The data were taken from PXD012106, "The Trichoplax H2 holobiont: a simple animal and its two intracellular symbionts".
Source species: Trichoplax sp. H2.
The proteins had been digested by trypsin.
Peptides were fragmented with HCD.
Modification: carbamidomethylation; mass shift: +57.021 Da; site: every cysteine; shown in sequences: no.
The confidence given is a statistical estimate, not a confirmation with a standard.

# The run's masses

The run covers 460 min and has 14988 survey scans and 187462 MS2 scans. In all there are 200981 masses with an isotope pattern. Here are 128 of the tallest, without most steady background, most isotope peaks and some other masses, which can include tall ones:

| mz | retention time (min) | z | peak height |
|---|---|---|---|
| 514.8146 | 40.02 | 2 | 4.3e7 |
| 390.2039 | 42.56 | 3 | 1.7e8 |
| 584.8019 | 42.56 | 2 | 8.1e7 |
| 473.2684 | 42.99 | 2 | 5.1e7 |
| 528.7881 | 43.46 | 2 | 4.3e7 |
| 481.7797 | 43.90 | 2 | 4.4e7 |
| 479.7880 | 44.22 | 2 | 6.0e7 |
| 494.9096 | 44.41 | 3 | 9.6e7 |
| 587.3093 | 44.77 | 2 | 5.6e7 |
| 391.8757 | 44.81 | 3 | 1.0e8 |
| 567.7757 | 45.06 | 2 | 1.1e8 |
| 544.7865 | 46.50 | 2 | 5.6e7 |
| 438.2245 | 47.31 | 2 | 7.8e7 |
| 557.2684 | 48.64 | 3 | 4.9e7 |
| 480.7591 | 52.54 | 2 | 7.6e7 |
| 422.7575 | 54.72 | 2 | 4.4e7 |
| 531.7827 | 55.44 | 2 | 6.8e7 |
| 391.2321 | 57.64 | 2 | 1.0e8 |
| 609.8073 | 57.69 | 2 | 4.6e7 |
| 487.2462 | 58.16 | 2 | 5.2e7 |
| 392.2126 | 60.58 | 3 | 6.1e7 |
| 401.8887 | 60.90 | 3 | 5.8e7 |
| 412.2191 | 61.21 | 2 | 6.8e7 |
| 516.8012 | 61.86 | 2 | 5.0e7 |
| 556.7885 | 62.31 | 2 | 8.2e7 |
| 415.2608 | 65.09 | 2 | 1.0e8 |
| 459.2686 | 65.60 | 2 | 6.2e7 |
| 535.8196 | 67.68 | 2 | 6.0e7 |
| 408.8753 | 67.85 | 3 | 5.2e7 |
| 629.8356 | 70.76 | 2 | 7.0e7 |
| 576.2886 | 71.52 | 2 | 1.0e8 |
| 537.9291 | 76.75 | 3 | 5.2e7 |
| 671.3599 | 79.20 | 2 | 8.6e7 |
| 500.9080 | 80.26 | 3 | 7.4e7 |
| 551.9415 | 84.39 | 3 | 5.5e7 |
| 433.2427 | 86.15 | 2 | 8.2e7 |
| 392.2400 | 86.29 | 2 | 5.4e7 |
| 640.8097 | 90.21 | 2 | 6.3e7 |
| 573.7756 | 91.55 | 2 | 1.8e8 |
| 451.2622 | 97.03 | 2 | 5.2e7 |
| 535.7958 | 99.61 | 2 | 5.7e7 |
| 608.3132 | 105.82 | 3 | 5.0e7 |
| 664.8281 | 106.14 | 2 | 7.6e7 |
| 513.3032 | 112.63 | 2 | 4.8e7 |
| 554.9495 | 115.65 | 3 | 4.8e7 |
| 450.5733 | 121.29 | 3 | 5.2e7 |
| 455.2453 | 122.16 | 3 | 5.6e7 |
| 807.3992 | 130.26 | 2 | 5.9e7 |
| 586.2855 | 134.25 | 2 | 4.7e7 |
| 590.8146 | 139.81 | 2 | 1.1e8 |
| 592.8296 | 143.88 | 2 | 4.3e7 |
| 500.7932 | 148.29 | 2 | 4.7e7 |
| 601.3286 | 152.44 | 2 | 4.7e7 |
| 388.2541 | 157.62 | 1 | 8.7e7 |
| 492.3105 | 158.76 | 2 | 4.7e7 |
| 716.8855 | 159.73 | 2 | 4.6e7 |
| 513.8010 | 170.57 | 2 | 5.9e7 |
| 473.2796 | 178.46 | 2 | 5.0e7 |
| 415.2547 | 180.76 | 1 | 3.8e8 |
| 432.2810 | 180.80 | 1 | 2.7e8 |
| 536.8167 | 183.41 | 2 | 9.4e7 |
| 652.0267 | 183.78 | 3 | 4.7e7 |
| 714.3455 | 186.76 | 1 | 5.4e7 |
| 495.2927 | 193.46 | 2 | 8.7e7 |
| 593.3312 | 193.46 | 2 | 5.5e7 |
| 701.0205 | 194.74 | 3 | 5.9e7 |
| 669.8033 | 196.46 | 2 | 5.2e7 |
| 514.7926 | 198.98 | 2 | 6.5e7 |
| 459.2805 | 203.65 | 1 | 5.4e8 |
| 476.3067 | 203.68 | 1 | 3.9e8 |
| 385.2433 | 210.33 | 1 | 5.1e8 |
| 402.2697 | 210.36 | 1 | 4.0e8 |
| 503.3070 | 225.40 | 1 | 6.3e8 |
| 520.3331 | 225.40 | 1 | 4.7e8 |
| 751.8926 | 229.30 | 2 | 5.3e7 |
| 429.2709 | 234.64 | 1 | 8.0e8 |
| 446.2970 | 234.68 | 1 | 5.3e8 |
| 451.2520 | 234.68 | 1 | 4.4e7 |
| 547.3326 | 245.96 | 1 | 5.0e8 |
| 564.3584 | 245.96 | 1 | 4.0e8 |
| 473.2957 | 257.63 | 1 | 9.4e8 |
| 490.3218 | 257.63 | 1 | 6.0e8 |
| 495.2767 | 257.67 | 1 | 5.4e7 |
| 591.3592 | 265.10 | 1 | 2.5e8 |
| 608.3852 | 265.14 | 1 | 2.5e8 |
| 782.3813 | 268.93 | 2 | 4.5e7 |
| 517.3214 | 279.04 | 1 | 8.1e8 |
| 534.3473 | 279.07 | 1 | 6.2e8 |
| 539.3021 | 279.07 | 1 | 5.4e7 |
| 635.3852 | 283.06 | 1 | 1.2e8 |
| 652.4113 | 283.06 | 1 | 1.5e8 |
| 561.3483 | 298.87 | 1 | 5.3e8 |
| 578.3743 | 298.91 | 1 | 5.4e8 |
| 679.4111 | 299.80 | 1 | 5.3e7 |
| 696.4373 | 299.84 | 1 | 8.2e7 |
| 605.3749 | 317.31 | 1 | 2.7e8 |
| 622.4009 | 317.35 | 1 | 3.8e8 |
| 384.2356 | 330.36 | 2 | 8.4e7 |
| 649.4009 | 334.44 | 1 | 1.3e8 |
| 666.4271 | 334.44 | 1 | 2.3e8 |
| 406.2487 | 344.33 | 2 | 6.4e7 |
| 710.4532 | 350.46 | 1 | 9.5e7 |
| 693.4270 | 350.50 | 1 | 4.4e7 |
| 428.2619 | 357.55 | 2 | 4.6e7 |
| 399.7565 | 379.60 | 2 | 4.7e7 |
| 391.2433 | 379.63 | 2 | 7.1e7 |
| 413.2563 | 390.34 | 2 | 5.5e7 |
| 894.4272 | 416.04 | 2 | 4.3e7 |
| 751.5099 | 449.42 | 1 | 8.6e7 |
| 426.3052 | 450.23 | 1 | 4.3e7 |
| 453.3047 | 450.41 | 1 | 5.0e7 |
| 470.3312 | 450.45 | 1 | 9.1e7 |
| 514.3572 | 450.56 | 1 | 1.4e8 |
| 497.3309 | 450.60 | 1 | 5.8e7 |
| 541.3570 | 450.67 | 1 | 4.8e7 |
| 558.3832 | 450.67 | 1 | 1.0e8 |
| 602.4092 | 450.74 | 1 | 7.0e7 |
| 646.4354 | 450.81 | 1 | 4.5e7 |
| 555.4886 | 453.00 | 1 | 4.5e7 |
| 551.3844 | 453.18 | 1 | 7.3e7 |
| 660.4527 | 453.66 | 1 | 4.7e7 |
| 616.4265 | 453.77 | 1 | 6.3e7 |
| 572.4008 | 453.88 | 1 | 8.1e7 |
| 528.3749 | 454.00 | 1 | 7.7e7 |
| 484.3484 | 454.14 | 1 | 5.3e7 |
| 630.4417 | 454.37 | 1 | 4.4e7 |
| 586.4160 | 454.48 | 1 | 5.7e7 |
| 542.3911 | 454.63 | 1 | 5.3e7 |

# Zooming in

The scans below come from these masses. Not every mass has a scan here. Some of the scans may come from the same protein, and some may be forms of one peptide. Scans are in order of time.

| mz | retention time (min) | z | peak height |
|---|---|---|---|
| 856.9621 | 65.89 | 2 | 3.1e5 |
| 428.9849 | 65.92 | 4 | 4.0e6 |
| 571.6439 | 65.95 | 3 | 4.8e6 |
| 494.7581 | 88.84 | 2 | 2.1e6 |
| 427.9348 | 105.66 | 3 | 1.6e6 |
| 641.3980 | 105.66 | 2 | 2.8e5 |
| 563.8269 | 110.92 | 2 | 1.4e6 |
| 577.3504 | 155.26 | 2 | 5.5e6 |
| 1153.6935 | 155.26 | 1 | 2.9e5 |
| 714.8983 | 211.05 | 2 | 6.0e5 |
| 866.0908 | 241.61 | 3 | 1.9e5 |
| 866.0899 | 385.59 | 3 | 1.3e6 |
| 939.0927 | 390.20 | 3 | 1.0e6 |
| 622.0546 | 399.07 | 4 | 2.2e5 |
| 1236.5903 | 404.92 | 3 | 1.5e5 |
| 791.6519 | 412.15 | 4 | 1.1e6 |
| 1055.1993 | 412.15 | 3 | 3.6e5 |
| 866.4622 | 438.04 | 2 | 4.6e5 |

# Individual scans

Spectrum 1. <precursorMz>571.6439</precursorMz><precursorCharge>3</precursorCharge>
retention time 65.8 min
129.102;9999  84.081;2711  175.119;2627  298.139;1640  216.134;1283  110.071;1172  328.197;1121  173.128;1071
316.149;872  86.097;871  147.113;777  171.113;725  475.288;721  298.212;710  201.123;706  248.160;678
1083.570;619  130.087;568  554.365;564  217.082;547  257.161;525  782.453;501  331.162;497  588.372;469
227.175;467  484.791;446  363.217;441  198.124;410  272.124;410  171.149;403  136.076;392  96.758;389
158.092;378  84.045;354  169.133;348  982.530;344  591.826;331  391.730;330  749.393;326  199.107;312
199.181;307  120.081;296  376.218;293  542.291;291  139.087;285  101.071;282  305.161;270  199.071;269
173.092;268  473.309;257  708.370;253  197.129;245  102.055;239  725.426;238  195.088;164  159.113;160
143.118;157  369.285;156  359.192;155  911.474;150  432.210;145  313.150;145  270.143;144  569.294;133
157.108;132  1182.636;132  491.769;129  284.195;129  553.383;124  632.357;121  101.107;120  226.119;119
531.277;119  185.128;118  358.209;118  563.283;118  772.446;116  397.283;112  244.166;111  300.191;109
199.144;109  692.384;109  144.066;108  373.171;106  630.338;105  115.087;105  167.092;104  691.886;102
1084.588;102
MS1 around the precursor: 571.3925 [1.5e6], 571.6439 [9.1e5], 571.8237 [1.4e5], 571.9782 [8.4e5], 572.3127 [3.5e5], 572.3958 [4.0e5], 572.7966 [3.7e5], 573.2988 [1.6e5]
Annotation: Imm-E-H2O at 84.045, Imm-K-NH3 at 84.081, Imm-L/I at 86.097, Imm-Q at 101.071, Imm-K at 101.107, Imm-E at 102.055, Imm-H at 110.071, y1-H2O at 129.102, y1-NH3 at 130.087, y1 at 147.113, b2-H2O at 198.124, b2-NH3 at 199.107, b2 at 216.134, y2 at 248.160, internal DTV-H2O at 298.139, internal TVV at 300.191, b3-H2O at 313.150, internal DTV at 316.149, b3 at 331.162, y3-H2O at 358.209, y3-NH3 at 359.192, y6 2+ at 363.217, y3 at 376.218, y7 2+ at 391.730, b4 at 432.210, y4 at 475.288, y9 2+ at 491.769, b5 at 531.277, y10 2+ at 542.291, b11 2+ at 563.283, y5 at 588.372, y11 2+ at 591.826, b6 at 630.338, y12-H2O 2+ at 632.357, y13 2+ at 691.886, y13 2+ 13C at 692.384, y6 at 725.426, y14 2+ at 749.393, y7 at 782.453, y9 at 982.530, y10 at 1083.570, y11 at 1182.636
Sequence: SKDTVVTAEGHIVQTK [99%]
Protein: Death domain-containing protein (TRIADDRAFT_24276, B3RVS2, Trichoplax adhaerens)

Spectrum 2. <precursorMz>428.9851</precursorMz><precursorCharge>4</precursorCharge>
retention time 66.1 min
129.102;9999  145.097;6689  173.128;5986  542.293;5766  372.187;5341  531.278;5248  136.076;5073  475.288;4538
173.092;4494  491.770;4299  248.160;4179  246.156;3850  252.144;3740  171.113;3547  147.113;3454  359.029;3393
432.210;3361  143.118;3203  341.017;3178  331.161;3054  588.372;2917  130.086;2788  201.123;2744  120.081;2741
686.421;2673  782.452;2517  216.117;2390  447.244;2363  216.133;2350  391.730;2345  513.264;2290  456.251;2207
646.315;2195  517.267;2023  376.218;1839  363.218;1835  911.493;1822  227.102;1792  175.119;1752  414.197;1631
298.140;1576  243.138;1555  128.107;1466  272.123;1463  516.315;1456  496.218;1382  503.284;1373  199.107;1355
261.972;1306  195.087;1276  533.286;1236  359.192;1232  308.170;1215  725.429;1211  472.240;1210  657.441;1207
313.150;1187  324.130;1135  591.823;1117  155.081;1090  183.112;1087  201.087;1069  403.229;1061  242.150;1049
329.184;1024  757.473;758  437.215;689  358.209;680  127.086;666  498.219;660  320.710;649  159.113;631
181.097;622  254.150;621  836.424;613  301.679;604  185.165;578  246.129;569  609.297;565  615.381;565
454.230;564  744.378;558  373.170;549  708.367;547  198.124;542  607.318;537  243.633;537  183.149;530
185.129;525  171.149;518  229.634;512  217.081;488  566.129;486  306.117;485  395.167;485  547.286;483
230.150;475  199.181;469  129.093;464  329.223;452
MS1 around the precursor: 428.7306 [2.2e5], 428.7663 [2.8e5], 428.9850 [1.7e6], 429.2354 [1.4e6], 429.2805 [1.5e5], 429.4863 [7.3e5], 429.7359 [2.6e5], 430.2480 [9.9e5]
Same neutral mass as scan 1, in a different charge state and at about the same time. Recurring here: that scan's y5, y6, y6 2+, y7, y7 2+, y9 2+, y10 2+ and y11 2+.
Annotation: y1-H2O at 129.102, y1-NH3 at 130.086, y1 at 147.113, b2-H2O at 198.124, b2-NH3 at 199.107, b2 at 216.133, y4-NH3 2+ at 229.634, y2-H2O at 230.150, y2 at 248.160, internal EGH-H2O at 306.117, internal GHI at 308.170, b3-H2O at 313.150, internal EGH at 324.130, internal VQT at 329.184, b3 at 331.161, y3-H2O at 358.209, y3-NH3 at 359.192, y6 2+ at 363.218, y3 at 376.218, y7 2+ at 391.730, internal AEGH at 395.167, b4-H2O at 414.197, b4 at 432.210, internal EGHI at 437.215, y8-H2O 2+ at 447.244, y8 2+ at 456.251, y4 at 475.288, y9 2+ at 491.770, a5 at 503.284, b5-H2O at 513.264, b5 at 531.278, y10-H2O 2+ at 533.286, y10 2+ at 542.293, y5 at 588.372, y11 2+ at 591.823, y6 at 725.429, y7 at 782.452, y8 at 911.493
Sequence: SKDTVVTAEGHIVQTK [99%]
Protein: Death domain-containing protein (TRIADDRAFT_24276, B3RVS2, Trichoplax adhaerens)
Looks chimeric with: VAAVLANAK, charge 2, m/z 428.77; its peaks: b2 at 171.113, b3 at 242.150, y4 at 403.229, y5 at 516.315, y6 at 615.381, y7 at 686.421

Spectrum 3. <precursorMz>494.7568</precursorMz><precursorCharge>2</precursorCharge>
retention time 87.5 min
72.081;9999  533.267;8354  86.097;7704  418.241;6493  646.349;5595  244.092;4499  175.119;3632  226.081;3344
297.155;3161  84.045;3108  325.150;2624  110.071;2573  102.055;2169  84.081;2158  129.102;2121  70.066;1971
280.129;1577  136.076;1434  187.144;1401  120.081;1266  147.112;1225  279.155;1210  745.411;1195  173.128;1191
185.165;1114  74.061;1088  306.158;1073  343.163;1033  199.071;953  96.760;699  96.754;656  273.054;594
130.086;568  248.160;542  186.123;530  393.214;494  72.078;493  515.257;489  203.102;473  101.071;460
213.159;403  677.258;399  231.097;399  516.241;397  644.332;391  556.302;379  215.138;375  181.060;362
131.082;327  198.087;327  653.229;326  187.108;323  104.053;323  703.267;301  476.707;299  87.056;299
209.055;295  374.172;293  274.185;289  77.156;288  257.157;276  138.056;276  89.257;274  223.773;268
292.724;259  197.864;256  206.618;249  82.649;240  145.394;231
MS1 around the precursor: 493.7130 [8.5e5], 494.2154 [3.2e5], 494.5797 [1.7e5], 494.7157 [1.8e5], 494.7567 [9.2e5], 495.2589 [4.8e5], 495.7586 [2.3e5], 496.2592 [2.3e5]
Annotation: Imm-V at 72.081, Imm-E-H2O at 84.045, Imm-L/I at 86.097, Imm-N at 87.056, a1 at 102.055, y1 at 175.119, internal VL-CO at 185.165, internal SV at 187.108, internal VL at 213.159, b2-H2O at 226.081, b2 at 244.092, y2-NH3 at 257.157, y2 at 274.185, b3-H2O at 325.150, b3 at 343.163, y4 at 418.241, y5-H2O at 515.257, y5-NH3 at 516.241, y5 at 533.267, y6 at 646.349, y7 at 745.411
Sequence: ENVLDGSVR [99%]
Protein: Death domain-containing protein (TRIADDRAFT_24276, B3RVS2, Trichoplax adhaerens)

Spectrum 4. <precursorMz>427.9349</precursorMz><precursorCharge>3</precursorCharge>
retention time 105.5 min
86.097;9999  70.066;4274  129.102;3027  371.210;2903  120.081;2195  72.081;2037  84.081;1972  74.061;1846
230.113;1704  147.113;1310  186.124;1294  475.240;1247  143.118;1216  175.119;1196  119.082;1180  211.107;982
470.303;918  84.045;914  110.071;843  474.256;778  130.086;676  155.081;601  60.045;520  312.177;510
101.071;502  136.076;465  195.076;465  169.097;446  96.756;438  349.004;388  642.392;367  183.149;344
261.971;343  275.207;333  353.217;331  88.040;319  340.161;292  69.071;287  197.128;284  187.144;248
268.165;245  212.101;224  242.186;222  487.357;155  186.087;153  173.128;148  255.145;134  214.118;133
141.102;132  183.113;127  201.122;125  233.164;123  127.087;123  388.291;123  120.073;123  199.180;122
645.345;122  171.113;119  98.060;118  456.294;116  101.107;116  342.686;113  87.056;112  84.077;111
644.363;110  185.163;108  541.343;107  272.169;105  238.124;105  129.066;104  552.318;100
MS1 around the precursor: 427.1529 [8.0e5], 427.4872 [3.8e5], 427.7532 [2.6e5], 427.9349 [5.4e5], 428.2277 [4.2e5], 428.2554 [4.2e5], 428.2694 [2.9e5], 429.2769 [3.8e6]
Annotation: Imm-P at 70.066, Imm-V at 72.081, y1 2+ at 74.061, Imm-Q-NH3 at 84.045, Imm-K-NH3 at 84.081, Imm-L/I at 86.097, Imm-Q at 101.071, Imm-K at 101.107, internal PG-CO at 127.087, y1-H2O at 129.102, y1-NH3 at 130.086, y1 at 147.113, internal PG at 155.081, internal GQ at 186.087, b2-H2O at 212.101, b2 at 230.113, internal IK at 242.186, internal LPG at 268.165, y2 at 275.207, internal PGGQ at 340.161, y3 at 388.291, y9 2+ at 470.303, y4 at 487.357
Sequence: TQLPGGQIVIKK [99%]
Protein: Death domain-containing protein (TRIADDRAFT_24276, B3RVS2, Trichoplax adhaerens)

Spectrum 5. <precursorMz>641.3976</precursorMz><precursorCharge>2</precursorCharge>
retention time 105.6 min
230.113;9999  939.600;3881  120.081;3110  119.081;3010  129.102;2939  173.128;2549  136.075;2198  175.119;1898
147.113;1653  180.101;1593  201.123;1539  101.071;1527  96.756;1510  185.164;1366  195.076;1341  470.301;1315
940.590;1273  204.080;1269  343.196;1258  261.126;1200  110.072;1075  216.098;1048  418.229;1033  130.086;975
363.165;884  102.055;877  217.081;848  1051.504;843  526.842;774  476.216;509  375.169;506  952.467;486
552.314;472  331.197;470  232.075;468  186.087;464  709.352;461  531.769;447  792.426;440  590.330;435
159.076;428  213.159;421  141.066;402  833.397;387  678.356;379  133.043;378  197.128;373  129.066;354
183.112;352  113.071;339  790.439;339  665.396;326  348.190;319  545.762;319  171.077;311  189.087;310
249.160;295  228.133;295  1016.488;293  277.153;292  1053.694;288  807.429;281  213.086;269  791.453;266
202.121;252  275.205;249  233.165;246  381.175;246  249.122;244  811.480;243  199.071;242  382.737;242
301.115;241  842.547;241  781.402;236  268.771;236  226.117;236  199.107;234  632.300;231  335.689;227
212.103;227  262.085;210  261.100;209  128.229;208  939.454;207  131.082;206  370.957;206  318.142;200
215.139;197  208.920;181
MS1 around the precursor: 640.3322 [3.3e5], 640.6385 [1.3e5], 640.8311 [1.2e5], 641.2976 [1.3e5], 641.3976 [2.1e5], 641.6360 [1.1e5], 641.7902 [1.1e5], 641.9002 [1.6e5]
The same neutral mass as scan 4, at another charge and at about the same time. The peaks in common include scan 4's b2, y1, y2 and y9 2+.
Annotation: Imm-Q at 101.071, y1-H2O at 129.102, y1-NH3 at 130.086, y1 at 147.113, a2 at 202.121, b2-H2O at 212.103, b2-NH3 at 213.086, b2 at 230.113, y2 at 275.205, b3 at 343.196, y9 2+ at 470.301, y10 2+ at 526.842, internal PGGQIV at 552.314, y8 at 842.547, y9 at 939.600
Sequence: TQLPGGQIVIKK [90%]
Protein: Death domain-containing protein (TRIADDRAFT_24276, B3RVS2, Trichoplax adhaerens)

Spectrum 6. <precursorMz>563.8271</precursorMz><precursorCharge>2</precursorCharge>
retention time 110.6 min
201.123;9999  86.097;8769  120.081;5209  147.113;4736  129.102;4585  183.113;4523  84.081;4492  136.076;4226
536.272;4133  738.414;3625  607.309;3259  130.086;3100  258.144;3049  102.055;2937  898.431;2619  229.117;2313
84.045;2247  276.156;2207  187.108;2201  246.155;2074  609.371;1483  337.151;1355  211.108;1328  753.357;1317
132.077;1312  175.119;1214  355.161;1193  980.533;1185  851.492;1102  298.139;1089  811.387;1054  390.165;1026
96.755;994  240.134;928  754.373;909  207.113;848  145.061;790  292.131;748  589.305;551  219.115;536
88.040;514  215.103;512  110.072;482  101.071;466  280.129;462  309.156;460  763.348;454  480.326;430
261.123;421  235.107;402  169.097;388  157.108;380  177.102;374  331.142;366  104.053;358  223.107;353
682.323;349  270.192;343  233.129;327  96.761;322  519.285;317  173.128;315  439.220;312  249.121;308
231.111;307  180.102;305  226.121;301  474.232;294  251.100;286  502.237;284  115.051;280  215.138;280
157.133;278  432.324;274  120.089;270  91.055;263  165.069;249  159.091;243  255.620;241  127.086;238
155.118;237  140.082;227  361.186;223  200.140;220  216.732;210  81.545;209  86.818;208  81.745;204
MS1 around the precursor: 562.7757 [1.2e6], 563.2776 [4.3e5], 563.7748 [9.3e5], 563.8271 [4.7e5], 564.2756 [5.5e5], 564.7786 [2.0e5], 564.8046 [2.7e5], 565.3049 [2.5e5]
Annotation: Imm-E-H2O at 84.045, Imm-K-NH3 at 84.081, Imm-L/I at 86.097, Imm-E at 102.055, y1-H2O at 129.102, y1-NH3 at 130.086, y1 at 147.113, y2-H2O at 258.144, b2 at 270.192, y2 at 276.156, b4 at 480.326, b5 at 609.371, b6 at 738.414, b7 at 851.492, b8 at 980.533
Sequence: RLPLEEIEK [99%]
Protein: Death domain-containing protein (TRIADDRAFT_24276, B3RVS2, Trichoplax adhaerens)

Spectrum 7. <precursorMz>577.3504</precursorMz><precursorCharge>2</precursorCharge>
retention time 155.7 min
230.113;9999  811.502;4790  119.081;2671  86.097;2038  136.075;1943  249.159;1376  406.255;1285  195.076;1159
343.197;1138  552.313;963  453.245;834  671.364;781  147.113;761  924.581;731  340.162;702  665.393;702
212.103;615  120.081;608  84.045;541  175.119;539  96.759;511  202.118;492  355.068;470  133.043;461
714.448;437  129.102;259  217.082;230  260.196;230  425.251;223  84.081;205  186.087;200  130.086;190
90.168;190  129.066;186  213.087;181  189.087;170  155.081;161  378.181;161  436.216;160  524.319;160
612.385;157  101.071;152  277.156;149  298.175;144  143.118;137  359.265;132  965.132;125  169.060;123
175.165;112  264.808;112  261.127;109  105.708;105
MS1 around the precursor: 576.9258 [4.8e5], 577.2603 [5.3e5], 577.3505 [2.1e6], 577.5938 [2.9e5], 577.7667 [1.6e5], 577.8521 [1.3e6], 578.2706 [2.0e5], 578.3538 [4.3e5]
Against scan 5, the neutral mass is about 128.09 Da lighter. Shared peaks include that scan's b2, b3 and y1. Moved by the same mass, divided by the ion's charge: scan 5's y8 to 714.448 (y7 here), y9 to 811.502 (y8 here), y9 2+ to 406.255 (y8 2+ here).
Annotation: Imm-Q-NH3 at 84.045, Imm-K-NH3 at 84.081, Imm-L/I at 86.097, Imm-Q at 101.071, y1-H2O at 129.102, y1-NH3 at 130.086, y1 at 147.113, internal PG at 155.081, internal GQ at 186.087, a2 at 202.118, b2-H2O at 212.103, b2-NH3 at 213.087, b2 at 230.113, y2 at 260.196, internal PGGQ at 340.162, b3 at 343.197, y3 at 359.265, y8 2+ at 406.255, internal PGGQI at 453.245, internal PGGQIV at 552.313, y7 at 714.448, y8 at 811.502, y9 at 924.581
Sequence: TQLPGGQIVIK [99%]
Protein: Death domain-containing protein (TRIADDRAFT_24276, B3RVS2, Trichoplax adhaerens)

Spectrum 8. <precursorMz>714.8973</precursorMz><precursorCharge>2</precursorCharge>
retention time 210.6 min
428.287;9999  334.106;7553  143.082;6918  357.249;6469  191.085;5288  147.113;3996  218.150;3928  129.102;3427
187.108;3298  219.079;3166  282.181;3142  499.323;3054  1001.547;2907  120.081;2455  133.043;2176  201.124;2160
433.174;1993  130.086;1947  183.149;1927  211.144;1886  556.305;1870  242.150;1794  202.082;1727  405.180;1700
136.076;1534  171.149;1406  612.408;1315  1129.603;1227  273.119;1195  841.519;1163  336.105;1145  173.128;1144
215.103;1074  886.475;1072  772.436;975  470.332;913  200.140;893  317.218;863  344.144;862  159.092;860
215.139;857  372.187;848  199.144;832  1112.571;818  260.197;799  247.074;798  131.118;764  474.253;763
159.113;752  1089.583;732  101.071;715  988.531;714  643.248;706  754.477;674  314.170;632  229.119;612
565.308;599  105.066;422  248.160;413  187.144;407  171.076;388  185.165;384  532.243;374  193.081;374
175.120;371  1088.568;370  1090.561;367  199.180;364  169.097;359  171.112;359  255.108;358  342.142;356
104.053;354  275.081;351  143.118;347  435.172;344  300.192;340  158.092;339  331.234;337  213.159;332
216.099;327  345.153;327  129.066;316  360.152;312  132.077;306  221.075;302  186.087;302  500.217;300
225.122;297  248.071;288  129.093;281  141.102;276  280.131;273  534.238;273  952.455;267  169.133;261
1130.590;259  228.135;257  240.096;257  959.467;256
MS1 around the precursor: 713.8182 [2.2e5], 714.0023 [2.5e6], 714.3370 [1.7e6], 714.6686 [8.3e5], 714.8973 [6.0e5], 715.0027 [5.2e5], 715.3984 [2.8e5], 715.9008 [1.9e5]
Annotation: Imm-Q at 101.071, y1-H2O at 129.102, y1-NH3 at 130.086, Imm-C(cam) at 133.043, y1 at 147.113, a2 at 159.113, b2-H2O at 169.097, b2 at 187.108, y2 at 260.197, b3-H2O at 282.181, b3 at 300.192, y3 at 357.249, internal SGNL at 372.187, y4 at 470.332, y10-H2O 2+ at 556.305, y10 2+ at 565.308, y7 at 754.477, y8 at 841.519, b9 at 959.467, y9 at 1001.547, y10-NH3 at 1112.571, y10 at 1129.603
Sequence: VSIQCSGNLLPIK [99%]
Protein: Death domain-containing protein (TRIADDRAFT_24276, B3RVS2, Trichoplax adhaerens)
Looks chimeric with: SMDVVSNASCTTNCLAPLAK, charge 3, m/z 713.67; its peaks: y2 at 218.150, b2 at 219.079, y3 at 331.234, b3 at 334.106, y4 at 428.287, b4 at 433.174, y5 at 499.323, b5 at 532.243, y6 at 612.408, y7 at 772.436

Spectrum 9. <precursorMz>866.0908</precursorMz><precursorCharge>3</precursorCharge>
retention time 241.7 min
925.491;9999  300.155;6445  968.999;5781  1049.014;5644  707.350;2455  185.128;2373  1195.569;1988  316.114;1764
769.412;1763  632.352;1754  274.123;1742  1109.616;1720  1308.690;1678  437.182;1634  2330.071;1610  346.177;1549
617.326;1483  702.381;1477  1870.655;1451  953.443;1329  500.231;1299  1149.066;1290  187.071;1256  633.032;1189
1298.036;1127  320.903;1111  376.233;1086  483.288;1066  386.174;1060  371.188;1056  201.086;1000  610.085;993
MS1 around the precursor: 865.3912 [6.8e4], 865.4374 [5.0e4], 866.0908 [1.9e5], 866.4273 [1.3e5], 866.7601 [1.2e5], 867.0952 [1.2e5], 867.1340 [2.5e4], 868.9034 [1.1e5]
Annotation: b2 at 185.128, internal DA at 187.071, internal AE at 201.086, b3 at 300.155, internal DAE at 316.114, b4 at 371.188, b5 at 500.231, y5 at 632.352, y6 at 769.412, y17 2+ at 925.491, y18 2+ at 968.999, y19 2+ at 1049.014, y9 at 1109.616, y21 2+ at 1149.066
Sequence: AIDAECSPNSTAAAQNILHTWAVR [90%]
Protein: Death domain-containing protein (TRIADDRAFT_24276, B3RVS2, Trichoplax adhaerens)

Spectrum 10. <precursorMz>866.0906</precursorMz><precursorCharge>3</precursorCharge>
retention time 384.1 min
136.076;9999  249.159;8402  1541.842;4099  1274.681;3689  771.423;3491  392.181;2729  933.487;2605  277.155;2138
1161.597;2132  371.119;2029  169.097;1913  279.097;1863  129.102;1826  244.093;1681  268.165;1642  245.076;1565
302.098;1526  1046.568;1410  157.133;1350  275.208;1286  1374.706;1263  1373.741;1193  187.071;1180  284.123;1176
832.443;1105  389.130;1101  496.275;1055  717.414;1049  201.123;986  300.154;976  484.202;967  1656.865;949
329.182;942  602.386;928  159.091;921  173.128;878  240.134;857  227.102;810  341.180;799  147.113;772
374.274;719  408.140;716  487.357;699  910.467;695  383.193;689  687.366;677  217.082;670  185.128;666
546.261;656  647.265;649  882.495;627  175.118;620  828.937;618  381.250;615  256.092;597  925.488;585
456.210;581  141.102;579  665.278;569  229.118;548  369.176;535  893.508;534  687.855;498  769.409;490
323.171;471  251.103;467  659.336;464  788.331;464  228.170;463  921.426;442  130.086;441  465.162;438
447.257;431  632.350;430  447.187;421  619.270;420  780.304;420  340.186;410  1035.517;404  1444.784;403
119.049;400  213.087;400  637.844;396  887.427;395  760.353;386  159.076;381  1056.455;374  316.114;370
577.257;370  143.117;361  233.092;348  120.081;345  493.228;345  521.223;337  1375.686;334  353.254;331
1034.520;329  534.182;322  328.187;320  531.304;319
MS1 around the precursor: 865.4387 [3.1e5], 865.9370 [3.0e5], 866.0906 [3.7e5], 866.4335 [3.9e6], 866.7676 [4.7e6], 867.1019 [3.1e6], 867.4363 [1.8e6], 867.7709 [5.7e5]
Same precursor as scan 9, but 142 min later. The peaks in common include scan 9's b2, b3, y5, y6 and y17 2+.
Annotation: a2 at 157.133, Imm-W at 159.091, y1 at 175.118, b2 at 185.128, b3 at 300.154, y4 at 531.304, y5 at 632.350, y6 at 769.409, y7 at 882.495, y17 2+ at 925.488
Sequence: AIDAECSPNSTAAAQNILHTWAVR [90%]
Protein: Death domain-containing protein (TRIADDRAFT_24276, B3RVS2, Trichoplax adhaerens)
Looks chimeric with: IYDEGSIYDPAVLDITDDDIVKK, charge 3, m/z 866.43; its peaks: y1 at 147.113, y2 at 275.208, b2 at 277.155, y3 at 374.274, b3 at 392.181, y4 at 487.357, b4 at 521.223, y5 at 602.386, b6 at 665.278, y6 at 717.414, y7 at 832.443, y8 at 933.487, y9 at 1046.568, b9 at 1056.455, y10 at 1161.597, y11 at 1274.681, y13 at 1444.784, y14 at 1541.842, y15 at 1656.865

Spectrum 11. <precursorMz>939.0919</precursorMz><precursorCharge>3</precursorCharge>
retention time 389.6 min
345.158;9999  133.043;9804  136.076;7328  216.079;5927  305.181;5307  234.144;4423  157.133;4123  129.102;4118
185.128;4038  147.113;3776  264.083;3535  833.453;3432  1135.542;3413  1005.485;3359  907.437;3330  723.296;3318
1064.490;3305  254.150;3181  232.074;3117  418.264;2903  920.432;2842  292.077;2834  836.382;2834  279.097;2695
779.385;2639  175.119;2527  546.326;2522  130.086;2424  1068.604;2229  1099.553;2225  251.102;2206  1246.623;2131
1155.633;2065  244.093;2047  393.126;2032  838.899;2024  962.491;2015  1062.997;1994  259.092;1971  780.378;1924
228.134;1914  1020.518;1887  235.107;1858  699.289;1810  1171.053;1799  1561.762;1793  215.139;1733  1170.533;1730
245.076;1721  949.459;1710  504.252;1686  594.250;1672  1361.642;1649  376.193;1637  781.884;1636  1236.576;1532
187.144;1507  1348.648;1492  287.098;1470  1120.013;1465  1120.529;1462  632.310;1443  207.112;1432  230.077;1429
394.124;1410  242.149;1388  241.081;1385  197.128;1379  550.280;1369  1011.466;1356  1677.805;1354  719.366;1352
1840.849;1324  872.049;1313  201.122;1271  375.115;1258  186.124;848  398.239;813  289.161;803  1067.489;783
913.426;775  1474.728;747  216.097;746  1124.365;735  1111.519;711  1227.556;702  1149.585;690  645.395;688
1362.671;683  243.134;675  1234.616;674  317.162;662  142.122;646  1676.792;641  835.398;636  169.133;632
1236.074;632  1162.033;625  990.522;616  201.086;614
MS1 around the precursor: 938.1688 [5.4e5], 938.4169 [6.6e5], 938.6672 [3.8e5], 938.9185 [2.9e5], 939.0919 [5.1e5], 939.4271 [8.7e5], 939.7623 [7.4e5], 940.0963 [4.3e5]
Annotation: y1-H2O at 129.102, y1-NH3 at 130.086, Imm-C(cam) at 133.043, Imm-Y at 136.076, y1 at 147.113, a2 at 157.133, b2 at 185.128, y4-NH3 2+ at 201.122, y2 at 234.144, internal NDG at 287.098, y3 at 305.181, a3 at 317.162, b3 at 345.158, internal CMT-H2O at 375.115, internal CMT at 393.126, y4 at 418.264, y5 at 546.326, y10 2+ at 550.280, y6 at 645.395, y8 at 833.453, y15 2+ at 838.899, y16 2+ at 920.432, y9 at 962.491, y18 2+ at 1005.485, y19 2+ at 1062.997, y10 at 1099.553, y20 2+ at 1120.013, y21-NH3 2+ at 1162.033, y21 2+ at 1170.533, y22-NH3 2+ at 1227.556, y11 at 1246.623, y12 at 1361.642, y13 at 1474.728, y14 at 1561.762, y15 at 1676.792
Sequence: IACMTNDGLYDSLDFHEGMVQIASK [99%]
Protein: Death domain-containing protein (TRIADDRAFT_24276, B3RVS2, Trichoplax adhaerens)

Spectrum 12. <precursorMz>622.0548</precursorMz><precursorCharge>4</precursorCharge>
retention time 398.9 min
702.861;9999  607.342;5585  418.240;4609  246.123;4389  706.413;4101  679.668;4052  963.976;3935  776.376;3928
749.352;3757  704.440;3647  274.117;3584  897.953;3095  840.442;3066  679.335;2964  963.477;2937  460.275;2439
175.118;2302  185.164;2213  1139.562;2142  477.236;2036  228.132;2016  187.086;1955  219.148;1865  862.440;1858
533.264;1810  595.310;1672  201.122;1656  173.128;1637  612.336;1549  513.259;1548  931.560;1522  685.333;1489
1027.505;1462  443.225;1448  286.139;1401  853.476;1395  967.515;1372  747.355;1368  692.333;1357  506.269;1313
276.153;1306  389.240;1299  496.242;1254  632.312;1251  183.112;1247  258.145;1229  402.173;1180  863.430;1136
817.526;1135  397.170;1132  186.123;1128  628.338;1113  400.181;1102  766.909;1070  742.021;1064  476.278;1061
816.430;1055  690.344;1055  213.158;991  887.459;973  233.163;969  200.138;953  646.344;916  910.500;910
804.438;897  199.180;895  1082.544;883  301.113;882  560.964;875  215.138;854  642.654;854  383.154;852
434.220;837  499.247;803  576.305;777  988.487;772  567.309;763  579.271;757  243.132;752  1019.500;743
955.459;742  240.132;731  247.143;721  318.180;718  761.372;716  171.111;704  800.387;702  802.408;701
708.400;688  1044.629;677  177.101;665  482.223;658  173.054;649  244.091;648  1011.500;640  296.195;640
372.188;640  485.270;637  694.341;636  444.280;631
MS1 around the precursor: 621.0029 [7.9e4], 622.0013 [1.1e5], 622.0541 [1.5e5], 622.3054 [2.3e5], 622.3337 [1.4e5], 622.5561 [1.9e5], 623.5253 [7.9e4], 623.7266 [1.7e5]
Compared with scan 3, the neutral mass is about 1496.69 Da heavier. The peaks in common include scan 3's y1, y4, y5 and y6.
Annotation: y1 at 175.118, internal LDG at 286.139, internal SWQ at 402.173, y4 at 418.240, y5 at 533.264, y6-H2O at 628.338, y16 3+ at 642.654, y6 at 646.344, y17 3+ at 685.333, y12 2+ at 702.861, b12 2+ at 749.352, y13 2+ at 766.909, y19 3+ at 776.376, y14 2+ at 840.442, y15 2+ at 897.953, y16 2+ at 963.477, y16 2+ 13C at 963.976, y17 2+ at 1027.505
Sequence: SASWQMDFKPYRENVLDGSVR [99%]
Protein: Death domain-containing protein (TRIADDRAFT_24276, B3RVS2, Trichoplax adhaerens)

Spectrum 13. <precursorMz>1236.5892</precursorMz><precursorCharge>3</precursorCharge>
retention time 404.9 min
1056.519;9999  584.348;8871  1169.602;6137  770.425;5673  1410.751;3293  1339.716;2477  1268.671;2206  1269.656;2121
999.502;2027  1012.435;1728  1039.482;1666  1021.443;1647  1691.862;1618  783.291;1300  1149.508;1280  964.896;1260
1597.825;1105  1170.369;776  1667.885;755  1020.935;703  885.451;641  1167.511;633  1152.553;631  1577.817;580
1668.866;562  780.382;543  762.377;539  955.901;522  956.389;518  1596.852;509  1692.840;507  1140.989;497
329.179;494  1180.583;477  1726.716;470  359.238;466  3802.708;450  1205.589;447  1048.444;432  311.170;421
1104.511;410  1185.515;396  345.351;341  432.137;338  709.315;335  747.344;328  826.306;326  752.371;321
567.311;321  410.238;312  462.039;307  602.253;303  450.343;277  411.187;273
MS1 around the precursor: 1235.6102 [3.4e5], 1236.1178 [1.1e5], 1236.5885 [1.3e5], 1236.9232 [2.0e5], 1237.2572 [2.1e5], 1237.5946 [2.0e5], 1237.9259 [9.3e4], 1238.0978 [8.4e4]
Annotation: internal ASVA at 329.179, y3 at 359.238, internal PQLA at 410.238, internal SNDD at 432.137, y5 at 584.348, b7-H2O at 762.377, y6 at 770.425, b7 at 780.382, y7 at 885.451, b18-NH3 2+ at 955.901, y8 at 999.502, b19-NH3 2+ at 1012.435, b19 2+ at 1020.935, b10-NH3 at 1021.443, y9-NH3 at 1039.482, y9 at 1056.519, b22-NH3 2+ at 1140.989, b22 2+ at 1149.508, b11 at 1167.511, y10 at 1169.602, y11 at 1268.671, y12 at 1339.716, y13 at 1410.751, y15 at 1596.852, y16 at 1667.885, b16 at 1726.716
Sequence: EITEHGIGNSESNDDQSNIASVAAVIGNDWPQLAR [90%]
Protein: Death domain-containing protein (TRIADDRAFT_24276, B3RVS2, Trichoplax adhaerens)

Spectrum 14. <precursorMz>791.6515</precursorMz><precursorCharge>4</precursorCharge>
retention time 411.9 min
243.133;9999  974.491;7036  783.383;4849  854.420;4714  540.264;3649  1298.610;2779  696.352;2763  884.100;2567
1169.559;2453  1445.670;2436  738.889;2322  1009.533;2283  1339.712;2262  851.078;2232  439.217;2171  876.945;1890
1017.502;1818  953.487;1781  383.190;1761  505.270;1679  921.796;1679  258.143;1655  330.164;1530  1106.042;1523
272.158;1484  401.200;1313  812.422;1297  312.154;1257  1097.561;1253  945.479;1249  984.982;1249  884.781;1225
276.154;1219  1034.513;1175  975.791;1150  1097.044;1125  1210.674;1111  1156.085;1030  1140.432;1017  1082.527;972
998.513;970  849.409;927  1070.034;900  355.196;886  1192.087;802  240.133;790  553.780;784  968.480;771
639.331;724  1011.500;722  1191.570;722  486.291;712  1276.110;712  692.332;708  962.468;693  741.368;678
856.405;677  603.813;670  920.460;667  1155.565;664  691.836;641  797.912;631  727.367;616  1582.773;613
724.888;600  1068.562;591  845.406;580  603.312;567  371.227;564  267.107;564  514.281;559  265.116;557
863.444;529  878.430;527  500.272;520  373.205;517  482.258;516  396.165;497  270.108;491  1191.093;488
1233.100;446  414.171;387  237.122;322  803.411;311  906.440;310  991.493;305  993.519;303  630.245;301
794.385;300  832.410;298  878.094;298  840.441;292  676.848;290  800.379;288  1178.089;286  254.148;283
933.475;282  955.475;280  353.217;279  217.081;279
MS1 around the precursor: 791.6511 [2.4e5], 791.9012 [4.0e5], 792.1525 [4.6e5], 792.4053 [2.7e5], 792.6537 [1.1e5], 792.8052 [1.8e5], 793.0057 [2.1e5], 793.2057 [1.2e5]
Annotation: internal ES at 217.081, internal TY-CO at 237.122, b2 at 243.133, internal SAL-H2O at 254.148, y2-H2O at 258.143, internal TY at 265.116, internal EH at 267.107, internal SAL at 272.158, y2 at 276.154, b3-H2O at 312.154, b3 at 330.164, internal SALV at 371.227, a4 at 373.205, b4-H2O at 383.190, b4 at 401.200, y3 at 439.217, a5 at 486.291, b5 at 514.281, y4 at 540.264, y5 at 639.331, y6 at 696.352, y7 at 783.383, y21 3+ at 794.385, y23 3+ at 851.078, y8 at 854.420, y24 3+ at 884.100, y25 3+ at 921.796, b17 2+ at 933.475, y26 3+ at 945.479, y9 at 953.487, y17 2+ at 962.468, y27 3+ at 974.491, y28 3+ at 1017.502, y10 at 1082.527, b20-H2O 2+ at 1097.044, b20 2+ at 1106.042, b21 2+ at 1155.565, y11 at 1169.559, b22 2+ at 1191.093, y23 2+ at 1276.110, y12 at 1298.610, b13 at 1339.712, y13 at 1445.670
Sequence: LESALVGIGREDVIEHFESEVASGVTYEK [99%]
Protein: Death domain-containing protein (TRIADDRAFT_24276, B3RVS2, Trichoplax adhaerens)

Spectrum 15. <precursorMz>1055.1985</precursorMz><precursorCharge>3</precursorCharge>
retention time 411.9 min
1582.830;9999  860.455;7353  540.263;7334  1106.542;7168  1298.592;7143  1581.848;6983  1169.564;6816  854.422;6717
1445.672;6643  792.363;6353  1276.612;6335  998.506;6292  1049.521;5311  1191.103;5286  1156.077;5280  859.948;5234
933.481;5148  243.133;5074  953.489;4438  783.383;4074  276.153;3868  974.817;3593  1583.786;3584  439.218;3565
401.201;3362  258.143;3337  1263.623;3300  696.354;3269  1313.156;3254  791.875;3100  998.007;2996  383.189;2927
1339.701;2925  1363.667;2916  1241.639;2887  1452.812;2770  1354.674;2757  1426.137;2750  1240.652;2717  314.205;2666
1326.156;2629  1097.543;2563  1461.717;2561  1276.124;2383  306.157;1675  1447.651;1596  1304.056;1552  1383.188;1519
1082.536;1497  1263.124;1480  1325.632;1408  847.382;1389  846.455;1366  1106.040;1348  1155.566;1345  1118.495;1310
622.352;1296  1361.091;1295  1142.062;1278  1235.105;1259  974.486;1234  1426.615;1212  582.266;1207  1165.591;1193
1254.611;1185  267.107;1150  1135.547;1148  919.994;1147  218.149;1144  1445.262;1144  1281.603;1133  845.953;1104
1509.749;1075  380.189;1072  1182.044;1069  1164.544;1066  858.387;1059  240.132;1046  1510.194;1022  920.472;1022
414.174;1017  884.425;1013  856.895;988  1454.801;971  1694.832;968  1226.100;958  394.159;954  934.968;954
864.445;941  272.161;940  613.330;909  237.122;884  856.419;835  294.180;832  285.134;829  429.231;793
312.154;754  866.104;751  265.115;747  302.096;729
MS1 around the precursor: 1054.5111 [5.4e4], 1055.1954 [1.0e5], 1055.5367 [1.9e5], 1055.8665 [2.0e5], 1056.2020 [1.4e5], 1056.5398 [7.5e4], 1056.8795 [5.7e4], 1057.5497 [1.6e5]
The same neutral mass as scan 14, in a different charge state and at about the same time. Recurring here: that scan's y8, y9, y10, y11, y12, y13, y23 2+ and y27 3+.
Annotation: internal TY-CO at 237.122, b2 at 243.133, y2-H2O at 258.143, internal TY at 265.115, internal EH at 267.107, internal SAL at 272.161, y2 at 276.153, internal HF at 285.134, b3-H2O at 312.154, internal IEH at 380.189, b4-H2O at 383.189, internal TYE at 394.159, b4 at 401.201, internal EHF at 414.174, y3 at 439.218, y4 at 540.263, y6 at 696.354, y7 at 783.383, y14 2+ at 791.875, y15-H2O 2+ at 847.382, y8 at 854.422, b16 2+ at 859.948, b16 2+ 13C at 860.455, b17 2+ at 933.481, y9 at 953.489, y27 3+ at 974.486, y27 3+ 13C at 974.817, b18 2+ at 998.007, b18 2+ 13C at 998.506, prec-NH3 3+ at 1049.521, y10 at 1082.536, b20-NH3 2+ at 1097.543, b20 2+ at 1106.040, b21 2+ at 1155.566, y11 at 1169.564, y21-H2O 2+ at 1182.044, b22 2+ at 1191.103, b23-NH3 2+ at 1226.100, b12 at 1240.652, b24-NH3 2+ at 1254.611, b24 2+ at 1263.124, b24 2+ 13C at 1263.623, y23 2+ at 1276.124, y12-NH3 at 1281.603, y12 at 1298.592, y24 2+ at 1325.632, b13 at 1339.701, b26-NH3 2+ at 1354.674, y13 at 1445.672, b14 at 1452.812, b15 at 1581.848
Sequence: LESALVGIGREDVIEHFESEVASGVTYEK [99%]
Protein: Death domain-containing protein (TRIADDRAFT_24276, B3RVS2, Trichoplax adhaerens)

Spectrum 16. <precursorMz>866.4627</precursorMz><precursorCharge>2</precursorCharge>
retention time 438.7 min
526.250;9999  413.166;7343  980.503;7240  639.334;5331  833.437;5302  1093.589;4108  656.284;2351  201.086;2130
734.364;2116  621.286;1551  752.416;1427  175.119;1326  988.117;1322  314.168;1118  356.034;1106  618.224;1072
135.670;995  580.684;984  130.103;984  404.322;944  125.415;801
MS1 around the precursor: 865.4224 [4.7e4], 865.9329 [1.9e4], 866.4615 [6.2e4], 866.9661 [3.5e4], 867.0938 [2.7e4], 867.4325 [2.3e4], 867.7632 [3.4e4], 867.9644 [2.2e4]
Annotation: y1 at 175.119, y5 at 639.334, y6 at 752.416, b10 at 980.503, b11 at 1093.589
Sequence: VTTPSDPPKGLMSFVR [60%]
Protein: Death domain-containing protein (TRIADDRAFT_24276, B3RVS2, Trichoplax adhaerens), if the peptide is right

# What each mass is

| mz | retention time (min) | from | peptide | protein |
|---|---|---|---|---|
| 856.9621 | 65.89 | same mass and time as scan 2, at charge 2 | SKDTVVTAEGHIVQTK | Death domain-containing protein (B3RVS2) |
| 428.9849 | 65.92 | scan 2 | SKDTVVTAEGHIVQTK | Death domain-containing protein (B3RVS2) |
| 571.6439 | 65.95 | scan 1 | SKDTVVTAEGHIVQTK | Death domain-containing protein (B3RVS2) |
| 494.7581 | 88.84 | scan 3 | ENVLDGSVR | Death domain-containing protein (B3RVS2) |
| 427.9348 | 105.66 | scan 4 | TQLPGGQIVIKK | Death domain-containing protein (B3RVS2) |
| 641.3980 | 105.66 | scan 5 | TQLPGGQIVIKK | Death domain-containing protein (B3RVS2) |
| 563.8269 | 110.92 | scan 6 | RLPLEEIEK | Death domain-containing protein (B3RVS2) |
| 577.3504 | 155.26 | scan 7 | TQLPGGQIVIK | Death domain-containing protein (B3RVS2) |
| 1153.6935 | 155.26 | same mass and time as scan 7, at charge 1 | TQLPGGQIVIK | Death domain-containing protein (B3RVS2) |
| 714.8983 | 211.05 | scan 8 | VSIQCSGNLLPIK | Death domain-containing protein (B3RVS2) |
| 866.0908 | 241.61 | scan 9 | AIDAECSPNSTAAAQNILHTWAVR | Death domain-containing protein (B3RVS2) |
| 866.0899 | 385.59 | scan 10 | AIDAECSPNSTAAAQNILHTWAVR | Death domain-containing protein (B3RVS2) |
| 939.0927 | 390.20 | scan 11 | IACMTNDGLYDSLDFHEGMVQIASK | Death domain-containing protein (B3RVS2) |
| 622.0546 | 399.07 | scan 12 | SASWQMDFKPYRENVLDGSVR | Death domain-containing protein (B3RVS2) |
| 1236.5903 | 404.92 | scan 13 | EITEHGIGNSESNDDQSNIASVAAVIGNDWPQLAR | Death domain-containing protein (B3RVS2) |
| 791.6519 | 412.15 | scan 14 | LESALVGIGREDVIEHFESEVASGVTYEK | Death domain-containing protein (B3RVS2) |
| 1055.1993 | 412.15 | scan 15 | LESALVGIGREDVIEHFESEVASGVTYEK | Death domain-containing protein (B3RVS2) |
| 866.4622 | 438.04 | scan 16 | VTTPSDPPKGLMSFVR (uncertain) | Death domain-containing protein (B3RVS2), if the peptide is right |

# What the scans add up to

- Scans 1, 2, 3, 4, 5, 6, 7, 8, 9, 10, 11, 12, 13, 14 and 15: 11 peptides of Death domain-containing protein (TRIADDRAFT_24276, B3RVS2, Trichoplax adhaerens). These scans cover residues 366-390, 401-413, 416-436, 501-535, 546-569, 579-619, 624-632 and 636-651 of its 733 residues. Scan 16 may belong here too.